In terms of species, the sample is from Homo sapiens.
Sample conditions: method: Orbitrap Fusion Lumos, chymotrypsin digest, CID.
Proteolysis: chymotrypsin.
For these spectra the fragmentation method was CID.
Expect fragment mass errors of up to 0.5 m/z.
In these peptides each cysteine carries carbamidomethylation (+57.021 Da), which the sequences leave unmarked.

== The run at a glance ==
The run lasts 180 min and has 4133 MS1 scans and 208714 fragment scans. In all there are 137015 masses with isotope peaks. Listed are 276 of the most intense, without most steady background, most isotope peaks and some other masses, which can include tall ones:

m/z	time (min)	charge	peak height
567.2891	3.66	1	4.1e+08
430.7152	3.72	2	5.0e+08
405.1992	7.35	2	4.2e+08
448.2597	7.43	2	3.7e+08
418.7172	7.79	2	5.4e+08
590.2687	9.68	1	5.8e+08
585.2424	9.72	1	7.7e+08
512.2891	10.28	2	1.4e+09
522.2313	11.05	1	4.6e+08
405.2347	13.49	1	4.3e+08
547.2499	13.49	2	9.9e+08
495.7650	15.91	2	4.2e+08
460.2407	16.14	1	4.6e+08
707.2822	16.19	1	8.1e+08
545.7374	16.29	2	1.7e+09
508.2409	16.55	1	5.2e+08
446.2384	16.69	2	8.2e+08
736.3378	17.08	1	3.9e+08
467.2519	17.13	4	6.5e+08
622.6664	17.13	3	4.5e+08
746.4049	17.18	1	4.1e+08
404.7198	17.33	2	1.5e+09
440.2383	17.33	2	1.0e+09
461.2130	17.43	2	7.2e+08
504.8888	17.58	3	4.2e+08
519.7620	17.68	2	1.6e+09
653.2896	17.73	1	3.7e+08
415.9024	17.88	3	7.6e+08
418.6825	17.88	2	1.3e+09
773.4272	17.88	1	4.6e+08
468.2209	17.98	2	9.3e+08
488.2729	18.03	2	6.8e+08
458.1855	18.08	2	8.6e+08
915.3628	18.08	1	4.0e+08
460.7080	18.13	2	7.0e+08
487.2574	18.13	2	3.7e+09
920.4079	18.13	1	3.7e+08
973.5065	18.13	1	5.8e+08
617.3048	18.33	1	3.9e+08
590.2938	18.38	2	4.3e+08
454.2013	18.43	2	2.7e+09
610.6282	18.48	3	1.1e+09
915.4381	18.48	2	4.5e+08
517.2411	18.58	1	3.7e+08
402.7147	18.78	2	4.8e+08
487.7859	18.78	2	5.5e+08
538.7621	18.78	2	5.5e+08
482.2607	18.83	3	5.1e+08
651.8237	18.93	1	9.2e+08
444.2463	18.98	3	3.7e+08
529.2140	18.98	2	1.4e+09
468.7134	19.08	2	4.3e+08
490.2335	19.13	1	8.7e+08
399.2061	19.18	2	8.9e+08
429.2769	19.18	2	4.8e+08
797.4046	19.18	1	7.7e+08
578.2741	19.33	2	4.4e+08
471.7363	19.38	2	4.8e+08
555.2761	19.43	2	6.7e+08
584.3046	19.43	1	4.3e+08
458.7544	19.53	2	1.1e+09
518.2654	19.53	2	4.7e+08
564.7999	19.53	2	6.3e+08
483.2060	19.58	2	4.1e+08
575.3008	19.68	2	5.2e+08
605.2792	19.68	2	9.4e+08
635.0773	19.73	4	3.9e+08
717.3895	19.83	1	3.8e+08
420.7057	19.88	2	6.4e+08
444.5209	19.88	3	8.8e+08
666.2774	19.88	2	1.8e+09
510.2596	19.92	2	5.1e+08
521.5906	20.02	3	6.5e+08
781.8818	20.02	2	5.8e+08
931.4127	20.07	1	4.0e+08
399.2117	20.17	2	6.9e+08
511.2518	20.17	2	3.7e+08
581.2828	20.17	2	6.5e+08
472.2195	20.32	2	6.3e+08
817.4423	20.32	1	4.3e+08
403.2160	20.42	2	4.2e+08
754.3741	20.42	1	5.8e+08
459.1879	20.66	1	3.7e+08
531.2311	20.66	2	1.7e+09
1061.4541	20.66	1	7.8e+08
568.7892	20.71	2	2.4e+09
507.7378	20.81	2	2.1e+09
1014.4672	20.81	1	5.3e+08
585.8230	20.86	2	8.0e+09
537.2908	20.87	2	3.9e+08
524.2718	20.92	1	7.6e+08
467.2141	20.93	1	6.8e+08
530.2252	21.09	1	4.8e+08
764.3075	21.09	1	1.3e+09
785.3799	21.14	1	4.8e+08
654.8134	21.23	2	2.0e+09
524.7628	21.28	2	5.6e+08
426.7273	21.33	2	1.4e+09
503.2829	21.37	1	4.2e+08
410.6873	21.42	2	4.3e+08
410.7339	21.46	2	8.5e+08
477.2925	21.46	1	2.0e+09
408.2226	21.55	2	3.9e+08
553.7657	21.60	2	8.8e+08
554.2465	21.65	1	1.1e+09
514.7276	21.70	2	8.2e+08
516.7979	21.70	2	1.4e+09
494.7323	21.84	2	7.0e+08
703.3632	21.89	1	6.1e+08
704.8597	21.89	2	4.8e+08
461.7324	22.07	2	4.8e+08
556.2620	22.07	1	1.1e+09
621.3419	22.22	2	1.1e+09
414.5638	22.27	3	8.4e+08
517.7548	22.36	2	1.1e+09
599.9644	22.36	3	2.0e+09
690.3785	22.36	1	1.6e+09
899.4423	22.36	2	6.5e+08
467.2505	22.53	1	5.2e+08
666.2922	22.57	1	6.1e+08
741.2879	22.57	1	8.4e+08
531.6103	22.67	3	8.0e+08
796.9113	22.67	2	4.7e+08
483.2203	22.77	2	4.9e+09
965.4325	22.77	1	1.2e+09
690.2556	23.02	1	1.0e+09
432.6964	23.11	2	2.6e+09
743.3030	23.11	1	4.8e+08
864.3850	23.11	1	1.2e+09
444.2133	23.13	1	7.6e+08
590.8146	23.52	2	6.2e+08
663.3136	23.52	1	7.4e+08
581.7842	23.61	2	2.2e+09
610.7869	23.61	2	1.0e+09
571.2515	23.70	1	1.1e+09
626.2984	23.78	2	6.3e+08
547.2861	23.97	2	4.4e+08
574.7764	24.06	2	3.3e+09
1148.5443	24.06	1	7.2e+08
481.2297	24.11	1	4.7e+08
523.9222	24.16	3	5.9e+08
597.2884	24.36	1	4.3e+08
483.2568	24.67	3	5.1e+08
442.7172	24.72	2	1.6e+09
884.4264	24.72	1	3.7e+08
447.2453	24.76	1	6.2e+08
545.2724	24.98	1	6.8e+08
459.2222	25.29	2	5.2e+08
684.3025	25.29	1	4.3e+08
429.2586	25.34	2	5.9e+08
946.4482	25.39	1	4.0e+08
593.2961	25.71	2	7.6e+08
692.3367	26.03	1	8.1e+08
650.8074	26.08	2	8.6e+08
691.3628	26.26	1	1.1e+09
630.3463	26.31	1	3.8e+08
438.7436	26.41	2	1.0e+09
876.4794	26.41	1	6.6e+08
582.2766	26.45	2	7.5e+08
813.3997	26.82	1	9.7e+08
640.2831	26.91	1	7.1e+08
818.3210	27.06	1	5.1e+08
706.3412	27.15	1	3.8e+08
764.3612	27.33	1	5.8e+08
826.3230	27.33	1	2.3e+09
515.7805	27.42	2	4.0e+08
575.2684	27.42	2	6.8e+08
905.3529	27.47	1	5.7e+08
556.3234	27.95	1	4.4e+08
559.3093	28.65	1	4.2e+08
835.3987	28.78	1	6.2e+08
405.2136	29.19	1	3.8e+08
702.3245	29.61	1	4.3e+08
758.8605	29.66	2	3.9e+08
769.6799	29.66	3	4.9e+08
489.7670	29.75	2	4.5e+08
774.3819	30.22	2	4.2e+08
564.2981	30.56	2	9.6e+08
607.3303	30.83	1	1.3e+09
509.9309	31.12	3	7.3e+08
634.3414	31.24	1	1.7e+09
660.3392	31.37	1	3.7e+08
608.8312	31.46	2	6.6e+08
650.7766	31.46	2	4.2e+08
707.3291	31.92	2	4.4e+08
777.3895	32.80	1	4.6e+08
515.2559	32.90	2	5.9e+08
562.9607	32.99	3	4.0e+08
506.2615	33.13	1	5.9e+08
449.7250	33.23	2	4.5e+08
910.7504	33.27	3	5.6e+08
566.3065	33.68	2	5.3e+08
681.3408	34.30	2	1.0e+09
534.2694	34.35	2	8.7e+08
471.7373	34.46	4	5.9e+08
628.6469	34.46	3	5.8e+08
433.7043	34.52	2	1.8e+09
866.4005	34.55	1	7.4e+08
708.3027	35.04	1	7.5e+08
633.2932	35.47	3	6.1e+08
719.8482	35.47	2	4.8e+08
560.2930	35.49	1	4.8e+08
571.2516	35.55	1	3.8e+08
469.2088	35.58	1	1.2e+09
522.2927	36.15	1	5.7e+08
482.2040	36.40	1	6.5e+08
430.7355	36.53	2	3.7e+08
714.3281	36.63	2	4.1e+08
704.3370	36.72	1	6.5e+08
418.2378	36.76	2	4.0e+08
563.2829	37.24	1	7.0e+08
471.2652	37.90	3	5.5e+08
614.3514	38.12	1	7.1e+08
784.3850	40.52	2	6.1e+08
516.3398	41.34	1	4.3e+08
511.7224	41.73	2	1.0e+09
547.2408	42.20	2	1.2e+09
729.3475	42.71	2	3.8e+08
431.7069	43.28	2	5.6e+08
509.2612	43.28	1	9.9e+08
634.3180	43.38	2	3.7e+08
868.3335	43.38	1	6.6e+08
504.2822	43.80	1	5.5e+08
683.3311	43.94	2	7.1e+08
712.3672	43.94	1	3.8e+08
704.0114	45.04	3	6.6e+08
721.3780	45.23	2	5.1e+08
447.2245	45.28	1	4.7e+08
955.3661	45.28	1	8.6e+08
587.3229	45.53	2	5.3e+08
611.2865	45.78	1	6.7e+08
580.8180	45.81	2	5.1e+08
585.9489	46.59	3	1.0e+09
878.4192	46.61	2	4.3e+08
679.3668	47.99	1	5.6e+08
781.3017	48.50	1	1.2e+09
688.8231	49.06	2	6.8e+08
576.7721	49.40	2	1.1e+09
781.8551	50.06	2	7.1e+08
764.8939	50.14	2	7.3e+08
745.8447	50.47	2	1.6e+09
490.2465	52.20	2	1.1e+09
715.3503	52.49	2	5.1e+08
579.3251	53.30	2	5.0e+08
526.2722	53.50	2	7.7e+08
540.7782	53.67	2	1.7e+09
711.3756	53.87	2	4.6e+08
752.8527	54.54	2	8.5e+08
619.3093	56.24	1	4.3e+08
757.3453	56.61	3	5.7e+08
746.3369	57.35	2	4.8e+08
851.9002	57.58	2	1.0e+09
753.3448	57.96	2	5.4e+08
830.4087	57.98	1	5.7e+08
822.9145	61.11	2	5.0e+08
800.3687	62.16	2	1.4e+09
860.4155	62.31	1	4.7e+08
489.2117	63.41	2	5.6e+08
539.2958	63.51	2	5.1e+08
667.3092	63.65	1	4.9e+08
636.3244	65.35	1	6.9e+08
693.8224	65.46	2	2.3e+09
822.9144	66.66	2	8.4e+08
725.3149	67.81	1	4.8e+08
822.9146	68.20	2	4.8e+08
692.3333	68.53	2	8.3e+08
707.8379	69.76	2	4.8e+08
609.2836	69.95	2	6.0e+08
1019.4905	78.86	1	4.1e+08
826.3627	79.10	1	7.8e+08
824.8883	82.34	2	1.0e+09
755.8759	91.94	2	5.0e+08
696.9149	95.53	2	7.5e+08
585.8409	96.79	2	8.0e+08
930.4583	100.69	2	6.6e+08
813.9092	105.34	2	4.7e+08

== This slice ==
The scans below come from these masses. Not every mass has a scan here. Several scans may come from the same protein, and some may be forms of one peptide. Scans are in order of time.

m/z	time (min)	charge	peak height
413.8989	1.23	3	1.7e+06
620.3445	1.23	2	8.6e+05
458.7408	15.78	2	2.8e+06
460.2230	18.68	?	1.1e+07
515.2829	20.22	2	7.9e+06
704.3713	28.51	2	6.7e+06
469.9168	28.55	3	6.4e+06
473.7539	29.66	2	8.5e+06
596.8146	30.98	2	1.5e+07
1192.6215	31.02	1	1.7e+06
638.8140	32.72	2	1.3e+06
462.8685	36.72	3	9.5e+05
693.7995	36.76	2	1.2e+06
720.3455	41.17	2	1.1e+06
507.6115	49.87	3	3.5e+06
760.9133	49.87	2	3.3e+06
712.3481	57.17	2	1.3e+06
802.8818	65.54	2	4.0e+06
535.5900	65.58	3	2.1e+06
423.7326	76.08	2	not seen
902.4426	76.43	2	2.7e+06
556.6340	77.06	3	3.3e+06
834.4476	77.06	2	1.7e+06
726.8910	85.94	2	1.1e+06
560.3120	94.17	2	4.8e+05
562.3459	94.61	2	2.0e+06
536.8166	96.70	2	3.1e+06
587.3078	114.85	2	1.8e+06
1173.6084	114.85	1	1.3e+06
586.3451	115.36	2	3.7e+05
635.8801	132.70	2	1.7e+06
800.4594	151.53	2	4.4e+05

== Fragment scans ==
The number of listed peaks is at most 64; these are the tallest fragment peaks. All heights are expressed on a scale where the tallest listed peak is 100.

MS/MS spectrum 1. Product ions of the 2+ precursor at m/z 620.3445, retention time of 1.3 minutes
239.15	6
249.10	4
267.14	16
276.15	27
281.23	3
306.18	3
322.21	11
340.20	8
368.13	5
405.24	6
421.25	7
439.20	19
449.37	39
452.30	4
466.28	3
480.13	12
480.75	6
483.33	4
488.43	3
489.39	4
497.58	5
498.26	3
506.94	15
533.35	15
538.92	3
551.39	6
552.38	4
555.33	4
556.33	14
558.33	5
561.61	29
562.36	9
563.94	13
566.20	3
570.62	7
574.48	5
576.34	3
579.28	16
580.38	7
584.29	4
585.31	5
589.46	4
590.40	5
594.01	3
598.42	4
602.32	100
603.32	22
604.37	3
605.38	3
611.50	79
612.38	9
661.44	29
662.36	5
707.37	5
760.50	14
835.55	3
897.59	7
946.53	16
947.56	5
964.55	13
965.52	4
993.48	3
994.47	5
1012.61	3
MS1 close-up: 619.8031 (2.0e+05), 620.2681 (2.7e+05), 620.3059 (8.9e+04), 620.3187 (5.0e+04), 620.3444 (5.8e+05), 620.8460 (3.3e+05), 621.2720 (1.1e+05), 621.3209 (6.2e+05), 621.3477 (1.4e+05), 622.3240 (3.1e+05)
Peak labels: 276.15 y2, 405.24 y3, 533.35 y4, 661.44 y5, 760.50 y6, 897.59 y7, 449.37 y7²⁺, 1012.61 y8, 506.94 y8²⁺, 563.94 y9²⁺, 480.13 b4, 579.28 b5, 707.37 b6, 835.55 b7, 964.55 b8, 322.21 y5-H2O²⁺, 946.53 b8-H2O, 452.30 a4, 611.50 p-H2O²⁺, 580.38 b5 13C, 662.36 y5 13C, 965.52 b8 13C
Top hit: INDHVKKETR
Certainty: secure, 99%
Protein: Kallistatin (SERPINA4, P29622)

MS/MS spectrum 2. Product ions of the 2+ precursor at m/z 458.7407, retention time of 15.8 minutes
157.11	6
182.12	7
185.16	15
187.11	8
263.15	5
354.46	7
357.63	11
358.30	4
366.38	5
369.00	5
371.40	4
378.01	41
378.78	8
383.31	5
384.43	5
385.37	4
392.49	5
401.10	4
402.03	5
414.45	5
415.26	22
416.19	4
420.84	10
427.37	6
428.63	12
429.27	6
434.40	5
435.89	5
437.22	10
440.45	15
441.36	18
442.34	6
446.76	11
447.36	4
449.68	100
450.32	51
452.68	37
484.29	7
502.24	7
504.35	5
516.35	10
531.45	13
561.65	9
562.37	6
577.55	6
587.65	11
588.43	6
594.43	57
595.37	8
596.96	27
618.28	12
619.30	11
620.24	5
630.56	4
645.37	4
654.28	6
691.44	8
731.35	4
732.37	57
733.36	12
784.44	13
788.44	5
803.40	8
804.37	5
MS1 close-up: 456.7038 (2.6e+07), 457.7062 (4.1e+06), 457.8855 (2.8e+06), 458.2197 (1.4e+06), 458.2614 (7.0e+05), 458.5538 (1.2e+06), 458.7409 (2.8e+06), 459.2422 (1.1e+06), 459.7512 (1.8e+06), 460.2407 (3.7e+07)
Peak labels: 415.26 y4, 516.35 y5, 645.37 y6, 732.37 y7, 803.40 y8, 185.16 b2, 502.24 b5, 784.44 b8, 383.31 b4-H2O, 484.29 b5-H2O, 157.11 a2, 449.68 p-H2O²⁺, 416.19 y4 13C, 733.36 y7 13C, 804.37 y8 13C
Top hit: IASETPGKN
Certainty: secure, 99%
Protein: Kallistatin (SERPINA4, P29622)

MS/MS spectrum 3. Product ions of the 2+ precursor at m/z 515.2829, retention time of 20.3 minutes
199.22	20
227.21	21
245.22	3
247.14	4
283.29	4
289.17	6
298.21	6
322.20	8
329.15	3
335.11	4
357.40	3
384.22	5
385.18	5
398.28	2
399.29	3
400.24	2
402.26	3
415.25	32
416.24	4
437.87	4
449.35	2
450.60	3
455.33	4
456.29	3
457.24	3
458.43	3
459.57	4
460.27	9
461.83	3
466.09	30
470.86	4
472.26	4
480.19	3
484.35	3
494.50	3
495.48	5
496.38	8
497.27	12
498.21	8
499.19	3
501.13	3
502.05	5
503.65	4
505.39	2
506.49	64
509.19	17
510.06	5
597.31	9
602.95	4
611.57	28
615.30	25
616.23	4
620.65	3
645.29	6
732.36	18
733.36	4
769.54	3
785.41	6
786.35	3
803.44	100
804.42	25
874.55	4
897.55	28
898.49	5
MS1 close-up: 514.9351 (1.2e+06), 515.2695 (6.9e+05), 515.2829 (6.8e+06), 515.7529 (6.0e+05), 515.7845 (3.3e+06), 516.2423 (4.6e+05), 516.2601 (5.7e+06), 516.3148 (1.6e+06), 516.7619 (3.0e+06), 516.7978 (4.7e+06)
Compared with scan 2, this peptide measures about 113.08 Da heavier. Shared peaks include scan 2's y4, y6, y7 and y8. Shifted by that mass: scan 2's b2 to 298.21 (b3 here), b5 to 615.30 (b6 here), b8 to 897.55 (b9 here).
Peak labels: 415.25 y4, 645.29 y6, 732.36 y7, 803.44 y8, 227.21 b2, 298.21 b3, 615.30 b6, 769.54 b8, 897.55 b9, 398.28 y4-NH3, 785.41 y8-H2O, 496.38 b5-H2O, 497.27 b5-NH3, 597.31 b6-H2O, 199.22 a2, 506.49 p-H2O²⁺, 416.24 y4 13C, 616.23 b6 13C, 733.36 y7 13C, 804.42 y8 13C
Top hit: LIASETPGKN
Certainty: secure, 99%
Protein: Kallistatin (SERPINA4, P29622)

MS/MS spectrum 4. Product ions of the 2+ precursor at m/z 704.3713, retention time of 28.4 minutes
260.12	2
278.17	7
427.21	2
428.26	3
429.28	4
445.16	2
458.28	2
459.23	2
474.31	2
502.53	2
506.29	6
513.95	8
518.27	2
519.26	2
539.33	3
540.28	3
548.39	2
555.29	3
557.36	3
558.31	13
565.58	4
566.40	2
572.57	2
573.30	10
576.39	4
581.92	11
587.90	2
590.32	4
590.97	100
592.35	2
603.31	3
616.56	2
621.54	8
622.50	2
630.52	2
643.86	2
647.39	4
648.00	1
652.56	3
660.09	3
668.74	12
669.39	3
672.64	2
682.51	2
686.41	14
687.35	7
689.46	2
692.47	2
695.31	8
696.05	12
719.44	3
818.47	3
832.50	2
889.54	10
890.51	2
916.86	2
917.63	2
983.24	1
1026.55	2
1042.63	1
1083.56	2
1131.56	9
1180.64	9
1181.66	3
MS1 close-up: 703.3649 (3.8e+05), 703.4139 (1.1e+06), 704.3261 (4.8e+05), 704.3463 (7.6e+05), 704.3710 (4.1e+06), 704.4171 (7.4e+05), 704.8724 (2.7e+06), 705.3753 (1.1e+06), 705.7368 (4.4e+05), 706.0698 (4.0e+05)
Peak labels: 590.32 y6, 719.44 y7, 889.54 y9, 513.95 y10²⁺, 1083.56 y11, 1180.64 y12, 590.97 y12²⁺, 647.39 y13²⁺, 519.26 b5, 576.39 b6, 689.46 b7, 818.47 b8, 573.30 y6-NH3, 581.92 y12-H2O²⁺, 558.31 b6-H2O, 548.39 a6, 890.51 y9 13C, 1181.66 y12 13C
Top hit: NLPGHGLETRVGSA
Certainty: secure, 99%
Protein: Kallistatin (SERPINA4, P29622)

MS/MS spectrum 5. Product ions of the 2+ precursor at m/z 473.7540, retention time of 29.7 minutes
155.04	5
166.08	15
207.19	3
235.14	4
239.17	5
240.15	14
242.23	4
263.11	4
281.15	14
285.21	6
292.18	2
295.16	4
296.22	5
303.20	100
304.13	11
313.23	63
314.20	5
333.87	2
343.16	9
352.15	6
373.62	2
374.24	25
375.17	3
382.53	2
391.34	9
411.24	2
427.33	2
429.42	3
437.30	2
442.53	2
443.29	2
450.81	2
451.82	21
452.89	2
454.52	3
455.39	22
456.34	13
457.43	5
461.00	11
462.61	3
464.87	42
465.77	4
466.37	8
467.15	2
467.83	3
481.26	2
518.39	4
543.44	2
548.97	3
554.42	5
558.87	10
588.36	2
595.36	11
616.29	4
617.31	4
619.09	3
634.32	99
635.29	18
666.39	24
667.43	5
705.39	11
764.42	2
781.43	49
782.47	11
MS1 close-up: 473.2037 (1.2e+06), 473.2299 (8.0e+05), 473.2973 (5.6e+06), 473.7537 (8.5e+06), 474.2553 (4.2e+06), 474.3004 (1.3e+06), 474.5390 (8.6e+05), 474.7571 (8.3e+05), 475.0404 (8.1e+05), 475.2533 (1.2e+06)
Peak labels: 166.08 y1, 281.15 y2, 352.15 y3, 634.32 y6, 705.39 y7, 242.23 b2, 313.23 b3, 481.26 b5, 595.36 b6, 666.39 b7, 781.43 b8, 391.34 b8²⁺, 263.11 y2-H2O, 616.29 y6-H2O, 295.16 b3-H2O, 296.22 b3-NH3, 764.42 b8-NH3, 285.21 a3, 464.87 p-H2O²⁺, 635.29 y6 13C, 667.43 b7 13C, 782.47 b8 13C
Top hit: KIAPANADF
Certainty: secure, 99%
Protein: Kallistatin (SERPINA4, P29622)

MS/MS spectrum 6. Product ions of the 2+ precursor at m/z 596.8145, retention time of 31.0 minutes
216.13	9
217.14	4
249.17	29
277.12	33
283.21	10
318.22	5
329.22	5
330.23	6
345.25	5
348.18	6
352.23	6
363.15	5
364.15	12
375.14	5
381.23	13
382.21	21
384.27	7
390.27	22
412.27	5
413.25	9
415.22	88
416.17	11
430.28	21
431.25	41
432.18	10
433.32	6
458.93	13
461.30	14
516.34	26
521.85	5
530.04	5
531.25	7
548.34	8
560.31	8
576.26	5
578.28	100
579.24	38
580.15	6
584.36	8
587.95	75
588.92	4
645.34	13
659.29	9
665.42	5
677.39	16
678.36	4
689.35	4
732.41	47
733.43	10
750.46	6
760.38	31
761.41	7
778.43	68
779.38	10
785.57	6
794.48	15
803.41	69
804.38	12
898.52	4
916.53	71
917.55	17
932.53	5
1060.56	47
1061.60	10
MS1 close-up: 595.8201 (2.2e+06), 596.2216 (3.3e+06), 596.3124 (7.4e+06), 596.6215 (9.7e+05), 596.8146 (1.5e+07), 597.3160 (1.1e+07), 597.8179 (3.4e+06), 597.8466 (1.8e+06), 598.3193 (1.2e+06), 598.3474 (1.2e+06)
Relative to scan 3, the neutral mass is about 163.06 Da heavier. Shared peaks include that scan's y4, y6, y7 and y8. Shifted by that mass: that scan's b2 to 390.27 (b3 here), b3 to 461.30 (b4 here), b6 to 778.43 (b7 here), b8 to 932.53 (b9 here), b9 to 1060.56 (b10 here).
Peak labels: 318.22 y3, 415.22 y4, 516.34 y5, 645.34 y6, 732.41 y7, 803.41 y8, 916.53 y9, 458.93 y9²⁺, 277.12 b2, 390.27 b3, 461.30 b4, 548.34 b5, 677.39 b6, 778.43 b7, 932.53 b9, 1060.56 b10, 898.52 y9-H2O, 659.29 b6-H2O, 760.38 b7-H2O, 249.17 a2, 750.46 a7, 587.95 p-H2O²⁺, 416.17 y4 13C, 678.36 b6 13C, 733.43 y7 13C, 779.38 b7 13C, 804.38 y8 13C, 917.55 y9 13C, 1061.60 b10 13C
Top hit: YLIASETPGKN
Certainty: secure, 99%
Protein: Kallistatin (SERPINA4, P29622)

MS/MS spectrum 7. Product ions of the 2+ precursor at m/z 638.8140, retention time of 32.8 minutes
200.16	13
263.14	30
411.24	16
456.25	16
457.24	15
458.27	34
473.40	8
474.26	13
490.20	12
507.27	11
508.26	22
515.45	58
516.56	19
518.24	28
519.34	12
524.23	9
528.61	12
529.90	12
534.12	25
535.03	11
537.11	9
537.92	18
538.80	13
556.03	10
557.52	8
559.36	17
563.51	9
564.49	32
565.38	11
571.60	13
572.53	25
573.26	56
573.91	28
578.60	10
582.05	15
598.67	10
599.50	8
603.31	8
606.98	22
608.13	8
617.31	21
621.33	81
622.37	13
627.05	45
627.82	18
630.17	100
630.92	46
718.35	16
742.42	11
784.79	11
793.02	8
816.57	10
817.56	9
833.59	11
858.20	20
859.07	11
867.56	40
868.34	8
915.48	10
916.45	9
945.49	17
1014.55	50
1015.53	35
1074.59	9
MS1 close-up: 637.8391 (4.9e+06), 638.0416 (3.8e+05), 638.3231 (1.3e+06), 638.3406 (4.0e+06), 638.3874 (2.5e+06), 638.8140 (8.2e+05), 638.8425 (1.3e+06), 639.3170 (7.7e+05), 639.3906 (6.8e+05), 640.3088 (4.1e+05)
Peak labels: 263.14 y2, 518.24 y4, 617.31 y5, 718.35 y6, 458.27 b4, 559.36 b5, 915.48 b8, 1014.55 b9, 742.42 b7-NH3, 630.17 p-H2O²⁺, 519.34 y4 13C, 1015.53 b9 13C
Top hit: VDENTTVRVPM(+15.99)
Certainty: probable, 95%
Protein: Kallistatin (SERPINA4, P29622)

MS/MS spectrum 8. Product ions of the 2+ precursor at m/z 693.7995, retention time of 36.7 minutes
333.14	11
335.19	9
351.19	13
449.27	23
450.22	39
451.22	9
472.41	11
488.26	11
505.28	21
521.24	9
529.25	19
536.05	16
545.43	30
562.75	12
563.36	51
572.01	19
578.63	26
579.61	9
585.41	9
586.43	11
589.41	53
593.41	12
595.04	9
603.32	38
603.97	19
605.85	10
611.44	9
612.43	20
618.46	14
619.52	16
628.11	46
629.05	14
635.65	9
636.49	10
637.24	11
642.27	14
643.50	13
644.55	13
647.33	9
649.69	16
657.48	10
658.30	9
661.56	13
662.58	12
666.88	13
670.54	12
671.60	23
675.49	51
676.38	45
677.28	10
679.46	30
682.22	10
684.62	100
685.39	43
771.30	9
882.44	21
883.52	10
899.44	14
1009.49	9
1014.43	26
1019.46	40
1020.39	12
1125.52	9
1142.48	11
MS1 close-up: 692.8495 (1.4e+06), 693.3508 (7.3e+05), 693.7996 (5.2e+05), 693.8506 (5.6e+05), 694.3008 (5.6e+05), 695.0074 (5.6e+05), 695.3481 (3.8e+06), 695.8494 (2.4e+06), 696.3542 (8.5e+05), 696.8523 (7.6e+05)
Peak labels: 505.28 y3, 642.27 y4, 771.30 y5, 899.44 y6, 450.22 y6²⁺, 1014.43 y7, 1142.48 y8, 572.01 y8²⁺, 488.26 b4, 882.44 b7, 1019.46 b8, 603.32 b9²⁺, 1125.52 y8-NH3, 684.62 p-H2O²⁺, 883.52 b7 13C, 1020.39 b8 13C
Top hit: MLQDQEHHWY
Certainty: secure, 99%
Protein: Kallistatin (SERPINA4, P29622)

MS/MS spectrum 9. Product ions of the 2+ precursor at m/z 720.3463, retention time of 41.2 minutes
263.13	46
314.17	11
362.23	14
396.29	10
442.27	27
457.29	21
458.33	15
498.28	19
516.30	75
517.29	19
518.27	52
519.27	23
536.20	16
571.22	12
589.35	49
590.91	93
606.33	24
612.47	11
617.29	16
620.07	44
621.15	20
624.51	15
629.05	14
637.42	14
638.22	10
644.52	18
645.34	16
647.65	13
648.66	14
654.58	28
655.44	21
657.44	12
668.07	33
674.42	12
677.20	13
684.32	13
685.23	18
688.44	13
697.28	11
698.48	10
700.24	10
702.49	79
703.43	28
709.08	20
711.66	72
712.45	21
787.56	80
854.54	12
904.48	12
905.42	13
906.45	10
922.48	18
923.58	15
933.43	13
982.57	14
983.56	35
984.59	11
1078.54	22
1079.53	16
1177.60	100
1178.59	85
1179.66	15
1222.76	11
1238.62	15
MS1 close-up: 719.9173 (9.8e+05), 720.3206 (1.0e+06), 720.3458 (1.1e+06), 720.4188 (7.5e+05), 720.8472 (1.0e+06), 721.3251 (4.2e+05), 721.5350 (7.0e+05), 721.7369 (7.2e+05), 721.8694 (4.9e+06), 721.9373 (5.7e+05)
Relative to scan 7, this peptide measures about 163.06 Da heavier. Recurring here: scan 7's y4 and y5. Shifted by that mass: that scan's b8 to 1078.54 (b9 here).
Peak labels: 362.23 y3, 518.27 y4, 617.29 y5, 933.43 y8, 1177.60 y10, 922.48 b8, 1078.54 b9, 904.48 b8-H2O, 905.42 b8-NH3, 263.13 y2 or b2, 589.35 y10²⁺ or b10²⁺, 711.66 p-H2O²⁺, 519.27 y4 13C, 1079.53 b9 13C, 1178.59 y10 13C
Top hit: YVDENTTVRVPM(+15.99)
Certainty: secure, 99%
Protein: Kallistatin (SERPINA4, P29622)

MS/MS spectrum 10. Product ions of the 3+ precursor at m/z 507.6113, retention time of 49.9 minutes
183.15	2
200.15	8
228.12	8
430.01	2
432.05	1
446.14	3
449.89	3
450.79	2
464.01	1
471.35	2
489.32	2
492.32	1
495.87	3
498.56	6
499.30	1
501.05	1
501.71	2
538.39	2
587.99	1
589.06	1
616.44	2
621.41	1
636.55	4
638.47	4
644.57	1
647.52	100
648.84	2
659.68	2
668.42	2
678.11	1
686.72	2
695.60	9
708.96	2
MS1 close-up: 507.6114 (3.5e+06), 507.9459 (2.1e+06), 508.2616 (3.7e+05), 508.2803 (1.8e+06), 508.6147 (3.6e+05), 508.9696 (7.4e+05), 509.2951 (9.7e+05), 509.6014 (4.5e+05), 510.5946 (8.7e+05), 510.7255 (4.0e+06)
Peak labels: 446.14 y5, 647.52 y13²⁺, 228.12 b2, 616.44 b12²⁺, 695.60 b14²⁺, 638.47 y13-H2O²⁺, 200.15 a2
Top hit: NLPGHGLETRVGSAL
Certainty: secure, 99%
Protein: Kallistatin (SERPINA4, P29622)

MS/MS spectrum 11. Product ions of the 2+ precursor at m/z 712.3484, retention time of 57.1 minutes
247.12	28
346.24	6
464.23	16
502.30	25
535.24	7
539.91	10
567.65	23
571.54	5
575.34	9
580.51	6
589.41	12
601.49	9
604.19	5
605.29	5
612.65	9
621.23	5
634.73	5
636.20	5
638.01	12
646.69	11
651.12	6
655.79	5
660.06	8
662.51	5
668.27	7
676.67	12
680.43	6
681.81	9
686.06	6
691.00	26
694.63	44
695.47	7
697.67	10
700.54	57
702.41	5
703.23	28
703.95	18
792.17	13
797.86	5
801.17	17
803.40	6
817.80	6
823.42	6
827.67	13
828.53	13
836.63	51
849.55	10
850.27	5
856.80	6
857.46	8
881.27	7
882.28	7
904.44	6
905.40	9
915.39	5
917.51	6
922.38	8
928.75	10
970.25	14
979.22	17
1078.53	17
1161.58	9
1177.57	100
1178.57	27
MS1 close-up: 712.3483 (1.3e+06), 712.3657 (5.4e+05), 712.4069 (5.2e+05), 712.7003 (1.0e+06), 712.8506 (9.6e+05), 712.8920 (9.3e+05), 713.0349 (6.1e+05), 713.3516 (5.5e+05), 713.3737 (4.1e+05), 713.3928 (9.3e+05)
Relative to scan 9, this peptide measures about 16.00 Da lighter. Shared peaks include scan 9's b8 and b9. Moved by the same mass: scan 9's y3 to 346.24, y4 to 502.30, y5 to 601.49, y8 to 917.51, y10 to 1161.58.
Peak labels: 247.12 y2, 346.24 y3, 502.30 y4, 601.49 y5, 702.41 y6, 803.40 y7, 917.51 y8, 1161.58 y10, 621.23 b5, 823.42 b7, 922.38 b8, 1078.53 b9, 539.91 b9²⁺, 1177.57 b10, 589.41 b10²⁺, 638.01 b11²⁺, 604.19 b5-NH3, 904.44 b8-H2O, 905.40 b8-NH3, 703.23 p-H2O²⁺, 1178.57 b10 13C
Top hit: YVDENTTVRVPM
Certainty: secure, 99%
Protein: Kallistatin (SERPINA4, P29622)

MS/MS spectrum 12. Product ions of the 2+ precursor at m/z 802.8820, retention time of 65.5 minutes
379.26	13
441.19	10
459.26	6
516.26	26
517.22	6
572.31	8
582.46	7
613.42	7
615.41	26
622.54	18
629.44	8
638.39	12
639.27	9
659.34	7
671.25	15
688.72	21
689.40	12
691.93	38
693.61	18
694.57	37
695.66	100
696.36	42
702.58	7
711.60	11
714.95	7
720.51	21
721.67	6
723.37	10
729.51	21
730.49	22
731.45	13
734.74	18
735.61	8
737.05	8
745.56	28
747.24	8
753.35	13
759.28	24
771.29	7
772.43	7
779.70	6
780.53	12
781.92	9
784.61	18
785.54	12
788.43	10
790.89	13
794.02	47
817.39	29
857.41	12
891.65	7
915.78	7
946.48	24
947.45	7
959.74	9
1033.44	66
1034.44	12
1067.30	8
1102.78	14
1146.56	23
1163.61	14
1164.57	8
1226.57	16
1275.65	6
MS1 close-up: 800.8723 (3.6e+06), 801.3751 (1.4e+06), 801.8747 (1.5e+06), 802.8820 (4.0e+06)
Peak labels: 379.26 y3, 516.26 y4, 615.41 y5, 730.49 y6, 817.39 y7, 946.48 y8, 1033.44 y9, 1146.56 y10, 1275.65 y11, 638.39 y11²⁺, 745.56 y13²⁺, 459.26 b4, 572.31 b5, 659.34 b6, 788.43 b7, 1226.57 b11, 691.93 b12²⁺, 720.51 b13²⁺, 441.19 b4-H2O, 771.29 b7-NH3, 857.41 b8-H2O, 794.02 p-H2O²⁺, 731.45 y6 13C, 947.45 y8 13C, 1034.44 y9 13C
Top hit: N(+0.98)LTELSESDVHRGF
Certainty: secure, 98%
Protein: Kallistatin (SERPINA4, P29622)

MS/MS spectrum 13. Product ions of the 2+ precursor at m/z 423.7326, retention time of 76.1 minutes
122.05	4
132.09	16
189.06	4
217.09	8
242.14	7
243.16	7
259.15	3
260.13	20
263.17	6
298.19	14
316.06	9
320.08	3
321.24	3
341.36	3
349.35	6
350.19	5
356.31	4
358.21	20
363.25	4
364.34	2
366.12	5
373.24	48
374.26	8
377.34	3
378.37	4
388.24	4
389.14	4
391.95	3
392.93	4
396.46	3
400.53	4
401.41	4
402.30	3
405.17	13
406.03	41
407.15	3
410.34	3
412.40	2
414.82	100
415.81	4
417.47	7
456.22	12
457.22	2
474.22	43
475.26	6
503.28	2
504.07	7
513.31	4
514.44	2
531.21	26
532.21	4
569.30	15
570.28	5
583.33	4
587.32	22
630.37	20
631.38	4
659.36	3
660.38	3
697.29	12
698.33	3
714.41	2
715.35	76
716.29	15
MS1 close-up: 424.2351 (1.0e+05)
Peak labels: 132.09 y1, 260.13 y2, 373.24 y3, 531.21 y5, 630.37 y6, 217.09 b2, 316.06 b3, 587.32 b6, 715.35 b7, 242.14 y2-H2O, 243.16 y2-NH3, 513.31 y5-H2O, 714.41 y7-NH3, 298.19 b3-H2O, 456.22 b5-H2O, 569.30 b6-H2O, 697.29 b7-H2O, 189.06 a2, 474.22 y4 or b5, 414.82 p-H2O²⁺, 374.26 y3 13C, 532.21 y5 13C, 570.28 b6-H2O 13C, 631.38 y6 13C, 716.29 b7 13C
Top hit: DTVGTIQL
Certainty: secure, 99%
Protein: Kallistatin (SERPINA4, P29622)

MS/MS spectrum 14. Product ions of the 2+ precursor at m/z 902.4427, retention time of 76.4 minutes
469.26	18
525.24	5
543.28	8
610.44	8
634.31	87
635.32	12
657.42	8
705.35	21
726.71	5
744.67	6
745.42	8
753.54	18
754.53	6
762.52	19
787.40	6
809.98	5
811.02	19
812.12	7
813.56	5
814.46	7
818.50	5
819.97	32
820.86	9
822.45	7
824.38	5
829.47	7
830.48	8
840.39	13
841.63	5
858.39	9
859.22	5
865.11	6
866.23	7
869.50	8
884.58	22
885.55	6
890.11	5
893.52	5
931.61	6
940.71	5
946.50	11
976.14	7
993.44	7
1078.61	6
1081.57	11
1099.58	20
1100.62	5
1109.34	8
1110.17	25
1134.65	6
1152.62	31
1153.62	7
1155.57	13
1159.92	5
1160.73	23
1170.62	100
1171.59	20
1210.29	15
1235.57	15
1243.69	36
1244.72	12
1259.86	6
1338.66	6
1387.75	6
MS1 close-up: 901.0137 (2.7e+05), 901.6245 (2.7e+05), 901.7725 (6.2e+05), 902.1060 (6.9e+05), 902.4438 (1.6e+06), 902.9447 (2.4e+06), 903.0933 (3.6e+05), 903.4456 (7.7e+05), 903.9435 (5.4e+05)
Compared with scan 5, the neutral mass is about 857.38 Da heavier. The peaks in common include scan 5's y6 and y7. Shifted by that mass, divided by the ion's charge: that scan's b2 to 1099.58 (b11 here), b3 to 1170.62 (b12 here), b5 to 1338.66 (b14 here), b8²⁺ to 819.97 (b17²⁺ here).
Peak labels: 634.31 y6, 705.35 y7, 818.50 y8, 946.50 y9, 1243.69 y12, 1387.75 y14, 787.40 y16²⁺, 745.42 b8, 858.39 b9, 1099.58 b11, 1170.62 b12, 1338.66 b14, 762.52 b16²⁺, 819.97 b17²⁺, 543.28 b6-H2O, 840.39 b9-H2O, 1081.57 b11-H2O, 1152.62 b12-H2O, 830.48 a9, 893.52 p-H2O²⁺, 635.32 y6 13C, 859.22 b9 13C, 1100.62 b11 13C, 1171.59 b12 13C, 1244.72 y12 13C
Top hit: ETGEGSPSLKIAPANADF
Certainty: secure, 99%
Protein: Kallistatin (SERPINA4, P29622)

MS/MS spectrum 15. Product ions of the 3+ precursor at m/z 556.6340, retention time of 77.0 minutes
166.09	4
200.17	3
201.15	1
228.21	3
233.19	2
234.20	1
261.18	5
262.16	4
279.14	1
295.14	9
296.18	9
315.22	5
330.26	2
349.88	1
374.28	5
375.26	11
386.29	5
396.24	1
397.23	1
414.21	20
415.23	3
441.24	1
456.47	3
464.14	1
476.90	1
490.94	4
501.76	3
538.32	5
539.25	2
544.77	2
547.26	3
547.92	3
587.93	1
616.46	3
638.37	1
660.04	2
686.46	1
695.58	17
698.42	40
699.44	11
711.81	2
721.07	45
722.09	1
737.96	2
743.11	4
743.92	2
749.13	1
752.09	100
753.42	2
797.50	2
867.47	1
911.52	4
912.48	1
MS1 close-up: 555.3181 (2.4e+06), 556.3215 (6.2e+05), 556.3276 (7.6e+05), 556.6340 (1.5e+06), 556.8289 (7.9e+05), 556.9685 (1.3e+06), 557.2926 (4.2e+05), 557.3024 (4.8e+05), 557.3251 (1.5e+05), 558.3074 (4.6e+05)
Compared with scan 10, the neutral mass is about 147.07 Da heavier. Recurring here: scan 10's b2, b12²⁺ and b14²⁺. Moved by the same mass, divided by the ion's charge: that scan's y13²⁺ to 721.07 (y14²⁺ here).
Peak labels: 166.09 y1, 375.26 y7²⁺, 721.07 y14²⁺, 228.21 b2, 616.46 b12²⁺, 660.04 b13²⁺, 695.58 b14²⁺, 752.09 b15²⁺, 261.18 y2-H2O, 200.17 a2
Top hit: NLPGHGLETRVGSALF
Certainty: secure, 99%
Protein: Kallistatin (SERPINA4, P29622)

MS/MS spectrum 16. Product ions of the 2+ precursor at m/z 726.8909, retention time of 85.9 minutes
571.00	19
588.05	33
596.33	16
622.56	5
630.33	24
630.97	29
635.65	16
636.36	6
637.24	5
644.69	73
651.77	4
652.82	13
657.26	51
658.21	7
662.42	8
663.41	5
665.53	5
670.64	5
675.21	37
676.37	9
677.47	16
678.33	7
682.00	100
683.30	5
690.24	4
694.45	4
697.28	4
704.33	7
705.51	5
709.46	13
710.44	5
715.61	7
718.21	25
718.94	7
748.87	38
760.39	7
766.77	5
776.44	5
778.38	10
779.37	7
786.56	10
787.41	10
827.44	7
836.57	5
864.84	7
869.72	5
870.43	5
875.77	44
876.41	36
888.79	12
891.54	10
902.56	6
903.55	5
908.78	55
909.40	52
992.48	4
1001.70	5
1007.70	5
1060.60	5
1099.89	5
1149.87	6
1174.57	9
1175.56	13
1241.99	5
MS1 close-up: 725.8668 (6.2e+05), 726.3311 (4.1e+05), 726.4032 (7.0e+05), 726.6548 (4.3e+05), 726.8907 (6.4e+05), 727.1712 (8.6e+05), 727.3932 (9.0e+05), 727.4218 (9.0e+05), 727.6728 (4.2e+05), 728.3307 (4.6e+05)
Against scan 6, the neutral mass is about 260.15 Da heavier. Shared peaks include that scan's b6, b7 and b10. Moved by the same mass: that scan's y4 to 675.21 (y6 here), y5 to 776.44 (y7 here), y7 to 992.48 (y9 here).
Peak labels: 675.21 y6, 776.44 y7, 992.48 y9, 677.47 b6, 778.38 b7, 1060.60 b10, 1174.57 b11, 588.05 b11²⁺, 644.69 b12²⁺, 760.39 b7-H2O, 718.21 p-H2O²⁺, 676.37 y6 13C, 678.33 b6 13C, 779.37 b7 13C
Top hit: YLIASETPGKNIF
Certainty: secure, 99%
Protein: Kallistatin (SERPINA4, P29622)

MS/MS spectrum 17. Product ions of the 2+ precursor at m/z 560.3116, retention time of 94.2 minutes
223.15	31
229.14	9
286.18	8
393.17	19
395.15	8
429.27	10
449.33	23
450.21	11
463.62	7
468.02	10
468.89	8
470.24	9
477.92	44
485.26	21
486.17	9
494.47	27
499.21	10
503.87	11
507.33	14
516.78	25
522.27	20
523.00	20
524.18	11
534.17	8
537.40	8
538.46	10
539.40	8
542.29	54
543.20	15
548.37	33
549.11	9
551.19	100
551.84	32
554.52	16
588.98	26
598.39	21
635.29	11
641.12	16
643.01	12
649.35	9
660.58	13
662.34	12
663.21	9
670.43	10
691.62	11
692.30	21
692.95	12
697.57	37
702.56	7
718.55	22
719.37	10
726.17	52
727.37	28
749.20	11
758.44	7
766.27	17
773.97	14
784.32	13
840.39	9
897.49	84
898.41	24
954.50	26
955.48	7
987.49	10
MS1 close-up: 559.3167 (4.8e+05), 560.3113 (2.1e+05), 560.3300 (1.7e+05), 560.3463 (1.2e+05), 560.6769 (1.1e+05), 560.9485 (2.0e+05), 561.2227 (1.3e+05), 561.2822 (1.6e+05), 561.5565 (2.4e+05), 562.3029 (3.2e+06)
Peak labels: 223.15 y2, 393.17 y4, 522.27 y5, 635.29 y6, 485.26 b4, 598.39 b5, 784.32 b7, 897.49 b8, 954.50 b9, 477.92 b9²⁺, 551.19 p-H2O²⁺, 486.17 b4 13C, 898.41 b8 13C, 955.48 b9 13C
Top hit: RSQILEGLGF
Certainty: secure, 99%
Protein: Kallistatin (SERPINA4, P29622)

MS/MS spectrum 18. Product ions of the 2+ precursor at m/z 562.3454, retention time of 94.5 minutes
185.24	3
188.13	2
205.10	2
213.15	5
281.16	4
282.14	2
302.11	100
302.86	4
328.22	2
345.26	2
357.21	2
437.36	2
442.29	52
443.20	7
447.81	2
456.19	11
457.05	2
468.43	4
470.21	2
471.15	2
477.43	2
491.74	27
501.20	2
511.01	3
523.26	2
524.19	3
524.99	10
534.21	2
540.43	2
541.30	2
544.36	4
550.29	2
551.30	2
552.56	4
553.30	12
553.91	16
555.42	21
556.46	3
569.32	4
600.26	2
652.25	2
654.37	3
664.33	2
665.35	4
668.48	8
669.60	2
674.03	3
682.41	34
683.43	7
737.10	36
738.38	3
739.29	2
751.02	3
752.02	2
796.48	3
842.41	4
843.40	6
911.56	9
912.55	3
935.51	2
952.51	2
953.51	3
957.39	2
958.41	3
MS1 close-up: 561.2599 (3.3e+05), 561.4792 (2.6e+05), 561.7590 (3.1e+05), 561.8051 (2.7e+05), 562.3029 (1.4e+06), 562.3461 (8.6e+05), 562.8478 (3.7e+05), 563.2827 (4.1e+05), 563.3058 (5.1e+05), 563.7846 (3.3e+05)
Peak labels: 345.26 y3, 442.29 y4, 555.42 y5, 668.48 y6, 796.48 y7, 911.56 y8, 213.15 b2, 456.19 b4, 569.32 b5, 682.41 b6, 524.99 b9²⁺, 664.33 b6-H2O, 665.35 b6-NH3, 185.24 a2, 541.30 a5, 553.30 p-H2O²⁺, 443.20 y4 13C, 457.05 b4 13C, 556.46 y5 13C, 669.60 y6 13C, 683.43 b6 13C, 912.55 y8 13C
Top hit: VLDQILPRLG
Certainty: secure, 99%
Protein: Kallistatin (SERPINA4, P29622)

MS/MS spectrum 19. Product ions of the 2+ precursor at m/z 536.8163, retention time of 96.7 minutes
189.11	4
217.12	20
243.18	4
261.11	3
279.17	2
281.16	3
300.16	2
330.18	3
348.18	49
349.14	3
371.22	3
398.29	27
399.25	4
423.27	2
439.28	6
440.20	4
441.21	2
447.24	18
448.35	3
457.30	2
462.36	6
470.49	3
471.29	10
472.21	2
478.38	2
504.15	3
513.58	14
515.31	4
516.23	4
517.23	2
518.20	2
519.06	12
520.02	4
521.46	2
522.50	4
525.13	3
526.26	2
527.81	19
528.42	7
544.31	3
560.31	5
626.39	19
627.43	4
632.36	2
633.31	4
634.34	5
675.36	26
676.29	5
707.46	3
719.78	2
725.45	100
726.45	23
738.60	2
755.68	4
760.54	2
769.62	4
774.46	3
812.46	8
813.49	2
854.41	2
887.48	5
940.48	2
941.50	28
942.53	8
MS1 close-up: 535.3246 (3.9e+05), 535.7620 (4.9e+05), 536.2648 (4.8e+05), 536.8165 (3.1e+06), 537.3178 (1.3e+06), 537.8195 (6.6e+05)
Peak labels: 261.11 y2, 348.18 y3, 447.24 y4, 560.31 y5, 675.36 y6, 774.46 y7, 887.48 y8, 398.29 b4, 626.39 b6, 725.45 b7, 812.46 b8, 941.50 b9, 471.29 b9²⁺, 243.18 y2-H2O, 330.18 y3-H2O, 281.16 b3-H2O, 707.46 b7-H2O, 527.81 p-H2O²⁺, 399.25 b4 13C, 448.35 y4 13C, 627.43 b6 13C, 676.29 y6 13C, 726.45 b7 13C, 813.49 b8 13C, 942.53 b9 13C
Top hit: GKIVDLVSEL
Certainty: secure, 99%
Protein: Kallistatin (SERPINA4, P29622)

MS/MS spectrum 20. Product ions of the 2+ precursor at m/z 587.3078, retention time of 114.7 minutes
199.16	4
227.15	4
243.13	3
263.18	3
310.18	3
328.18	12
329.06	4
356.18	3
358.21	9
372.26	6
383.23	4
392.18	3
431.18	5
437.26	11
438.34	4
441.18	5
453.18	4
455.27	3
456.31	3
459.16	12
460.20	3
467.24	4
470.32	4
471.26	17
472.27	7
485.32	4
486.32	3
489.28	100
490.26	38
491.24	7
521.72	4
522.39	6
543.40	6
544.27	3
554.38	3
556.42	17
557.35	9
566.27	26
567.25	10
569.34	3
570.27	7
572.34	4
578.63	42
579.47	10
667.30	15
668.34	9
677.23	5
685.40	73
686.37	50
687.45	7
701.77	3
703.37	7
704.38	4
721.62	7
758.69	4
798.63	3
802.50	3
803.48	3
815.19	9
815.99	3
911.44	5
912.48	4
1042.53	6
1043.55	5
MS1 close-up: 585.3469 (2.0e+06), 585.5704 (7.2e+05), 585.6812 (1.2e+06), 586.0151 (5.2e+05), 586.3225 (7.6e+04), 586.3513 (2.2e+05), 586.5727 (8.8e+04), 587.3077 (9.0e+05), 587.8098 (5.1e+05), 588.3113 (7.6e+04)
Peak labels: 263.18 y2, 392.18 y3, 489.28 y4, 703.37 y6, 802.50 y7, 243.13 b2, 372.26 b3, 471.26 b4, 685.40 b6, 911.44 b8, 572.34 y5-H2O, 453.18 b4-H2O, 566.27 b5-H2O, 667.30 b6-H2O, 556.42 a5, 578.63 p-H2O²⁺, 490.26 y4 13C, 567.25 b5-H2O 13C, 668.34 b6-H2O 13C
Top hit: IEEVLTPEML
Certainty: secure, 99%
Protein: Kallistatin (SERPINA4, P29622)

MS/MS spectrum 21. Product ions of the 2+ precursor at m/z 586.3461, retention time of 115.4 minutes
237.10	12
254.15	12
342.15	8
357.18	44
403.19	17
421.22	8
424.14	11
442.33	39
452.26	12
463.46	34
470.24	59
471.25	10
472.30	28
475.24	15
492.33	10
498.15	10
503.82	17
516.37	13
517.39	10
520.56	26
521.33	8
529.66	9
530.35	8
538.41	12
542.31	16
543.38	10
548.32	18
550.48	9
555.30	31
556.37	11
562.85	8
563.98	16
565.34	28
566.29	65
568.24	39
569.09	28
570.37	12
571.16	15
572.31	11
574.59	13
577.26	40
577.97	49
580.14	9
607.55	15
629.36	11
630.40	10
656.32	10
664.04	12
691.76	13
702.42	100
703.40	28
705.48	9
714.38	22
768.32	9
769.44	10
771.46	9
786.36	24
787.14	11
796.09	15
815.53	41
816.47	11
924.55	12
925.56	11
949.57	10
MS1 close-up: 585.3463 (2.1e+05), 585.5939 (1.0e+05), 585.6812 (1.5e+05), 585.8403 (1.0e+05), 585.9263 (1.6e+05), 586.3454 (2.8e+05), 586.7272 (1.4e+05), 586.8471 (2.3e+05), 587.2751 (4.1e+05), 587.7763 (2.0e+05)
Peak labels: 492.33 y4, 702.42 y6, 815.53 y7, 472.30 y8²⁺, 357.18 b3, 470.24 b4, 949.57 b8, 452.26 b4-H2O, 565.34 b5-H2O, 442.33 a4, 475.24 y4-NH3 or b8²⁺, 577.26 p-H2O²⁺, 471.25 b4 13C, 703.40 y6 13C, 816.47 y7 13C
Top hit: LDQILPRLGF
Certainty: secure, 99%
Protein: Kallistatin (SERPINA4, P29622)

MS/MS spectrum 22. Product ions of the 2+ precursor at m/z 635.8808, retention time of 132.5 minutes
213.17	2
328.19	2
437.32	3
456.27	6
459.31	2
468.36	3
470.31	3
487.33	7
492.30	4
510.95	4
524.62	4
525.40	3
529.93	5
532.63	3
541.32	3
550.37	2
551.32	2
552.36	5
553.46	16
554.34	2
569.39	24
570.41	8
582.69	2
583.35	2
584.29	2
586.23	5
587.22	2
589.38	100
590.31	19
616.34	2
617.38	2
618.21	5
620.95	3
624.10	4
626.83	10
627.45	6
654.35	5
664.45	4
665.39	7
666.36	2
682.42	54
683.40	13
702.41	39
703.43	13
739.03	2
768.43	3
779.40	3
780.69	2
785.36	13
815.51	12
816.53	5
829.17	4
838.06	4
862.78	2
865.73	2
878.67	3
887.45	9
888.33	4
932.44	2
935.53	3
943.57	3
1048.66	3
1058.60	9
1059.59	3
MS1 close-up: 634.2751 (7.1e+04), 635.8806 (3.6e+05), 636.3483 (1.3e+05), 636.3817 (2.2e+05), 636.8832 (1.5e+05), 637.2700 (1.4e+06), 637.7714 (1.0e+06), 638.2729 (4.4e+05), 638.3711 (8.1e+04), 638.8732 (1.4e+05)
Relative to scan 21, the neutral mass is about 99.07 Da heavier. Recurring here: scan 21's y4, y6 and y7. Shifted by that mass: that scan's b3 to 456.27 (b4 here), b4 to 569.39 (b5 here), b8 to 1048.66 (b9 here).
Peak labels: 492.30 y4, 589.38 y5, 702.41 y6, 815.51 y7, 943.57 y8, 1058.60 y9, 213.17 b2, 328.19 b3, 456.27 b4, 569.39 b5, 682.42 b6, 779.40 b7, 935.53 b8, 1048.66 b9, 553.46 b10²⁺, 551.32 b5-H2O, 552.36 b5-NH3, 664.45 b6-H2O, 665.39 b6-NH3, 541.32 a5, 626.83 p-H2O²⁺, 570.41 b5 13C, 590.31 y5 13C, 666.36 b6-NH3 13C, 683.40 b6 13C, 703.43 y6 13C, 816.53 y7 13C, 1059.59 y9 13C
Top hit: VLDQILPRLGF
Certainty: secure, 99%
Protein: Kallistatin (SERPINA4, P29622)

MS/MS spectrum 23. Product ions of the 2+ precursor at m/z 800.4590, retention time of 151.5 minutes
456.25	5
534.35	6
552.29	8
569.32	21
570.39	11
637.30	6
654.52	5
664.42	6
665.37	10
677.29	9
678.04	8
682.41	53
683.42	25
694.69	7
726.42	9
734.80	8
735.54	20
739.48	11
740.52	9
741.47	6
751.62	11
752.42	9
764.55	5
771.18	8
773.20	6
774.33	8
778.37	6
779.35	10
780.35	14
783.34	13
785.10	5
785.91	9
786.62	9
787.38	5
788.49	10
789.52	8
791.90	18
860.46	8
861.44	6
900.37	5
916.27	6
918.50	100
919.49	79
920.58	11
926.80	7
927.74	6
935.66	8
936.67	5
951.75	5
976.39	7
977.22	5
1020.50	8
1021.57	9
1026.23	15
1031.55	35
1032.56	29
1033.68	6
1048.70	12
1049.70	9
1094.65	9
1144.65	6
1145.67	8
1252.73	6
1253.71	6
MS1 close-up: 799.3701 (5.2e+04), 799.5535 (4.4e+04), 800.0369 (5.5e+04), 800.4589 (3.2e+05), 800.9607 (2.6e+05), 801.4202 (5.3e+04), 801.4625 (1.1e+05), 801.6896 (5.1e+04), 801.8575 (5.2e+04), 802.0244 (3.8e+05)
Against scan 22, the neutral mass is about 329.16 Da heavier. Shared peaks include scan 22's b4, b5, b6, b7, b8 and b9. Moved by the same mass: scan 22's y5 to 918.50 (y8 here), y6 to 1031.55 (y9 here), y7 to 1144.65 (y10 here).
Peak labels: 918.50 y8, 1031.55 y9, 1144.65 y10, 456.25 b4, 569.32 b5, 682.41 b6, 779.35 b7, 935.66 b8, 1048.70 b9, 1252.73 b11, 534.35 y5-H2O, 664.42 b6-H2O, 654.52 a6, 665.37 y6 or b6-NH3, 570.39 b5 13C, 683.42 b6 13C, 936.67 b8 13C, 1032.56 y9 13C, 1049.70 b9 13C
Top hit: VLDQILPRLGFTDL
Certainty: secure, 99%
Protein: Kallistatin (SERPINA4, P29622)

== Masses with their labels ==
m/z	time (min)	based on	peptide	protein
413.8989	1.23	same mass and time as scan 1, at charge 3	INDHVKKETR	SERPINA4
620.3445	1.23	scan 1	INDHVKKETR	SERPINA4
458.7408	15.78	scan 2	IASETPGKN	SERPINA4
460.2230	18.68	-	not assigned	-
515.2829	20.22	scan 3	LIASETPGKN	SERPINA4
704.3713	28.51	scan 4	NLPGHGLETRVGSA	SERPINA4
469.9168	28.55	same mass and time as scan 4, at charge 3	NLPGHGLETRVGSA	SERPINA4
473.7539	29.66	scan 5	KIAPANADF	SERPINA4
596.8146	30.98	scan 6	YLIASETPGKN	SERPINA4
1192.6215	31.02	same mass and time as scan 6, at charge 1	YLIASETPGKN	SERPINA4
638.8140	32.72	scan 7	VDENTTVRVPM(+15.99)	SERPINA4
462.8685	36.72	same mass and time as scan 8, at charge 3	MLQDQEHHWY	SERPINA4
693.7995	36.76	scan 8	MLQDQEHHWY	SERPINA4
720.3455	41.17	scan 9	YVDENTTVRVPM(+15.99)	SERPINA4
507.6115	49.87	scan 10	NLPGHGLETRVGSAL	SERPINA4
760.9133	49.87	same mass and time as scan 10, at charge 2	NLPGHGLETRVGSAL	SERPINA4
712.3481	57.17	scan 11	YVDENTTVRVPM	SERPINA4
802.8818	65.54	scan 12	N(+0.98)LTELSESDVHRGF	SERPINA4
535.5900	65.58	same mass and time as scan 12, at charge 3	N(+0.98)LTELSESDVHRGF	SERPINA4
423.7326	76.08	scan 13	DTVGTIQL	SERPINA4
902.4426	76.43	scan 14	ETGEGSPSLKIAPANADF	SERPINA4
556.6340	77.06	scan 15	NLPGHGLETRVGSALF	SERPINA4
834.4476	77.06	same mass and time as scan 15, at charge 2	NLPGHGLETRVGSALF	SERPINA4
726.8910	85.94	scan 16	YLIASETPGKNIF	SERPINA4
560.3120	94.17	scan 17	RSQILEGLGF	SERPINA4
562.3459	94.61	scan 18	VLDQILPRLG	SERPINA4
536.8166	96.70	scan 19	GKIVDLVSEL	SERPINA4
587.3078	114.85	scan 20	IEEVLTPEML	SERPINA4
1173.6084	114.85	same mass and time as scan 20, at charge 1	IEEVLTPEML	SERPINA4
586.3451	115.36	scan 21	LDQILPRLGF	SERPINA4
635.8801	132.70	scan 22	VLDQILPRLGF	SERPINA4
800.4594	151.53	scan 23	VLDQILPRLGFTDL	SERPINA4

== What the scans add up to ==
- Scans 1, 2, 3, 4, 5, 6, 7, 8, 9, 10, 11, 12, 13, 14, 15, 16, 17, 18, 19, 20, 21, 22 and 23: 22 peptides of Kallistatin (SERPINA4, P29622). These scans cover residues 41-58, 64-76, 98-121, 129-144, 174-201, 234-255, 289-298 and 328-341 of its 427 residues.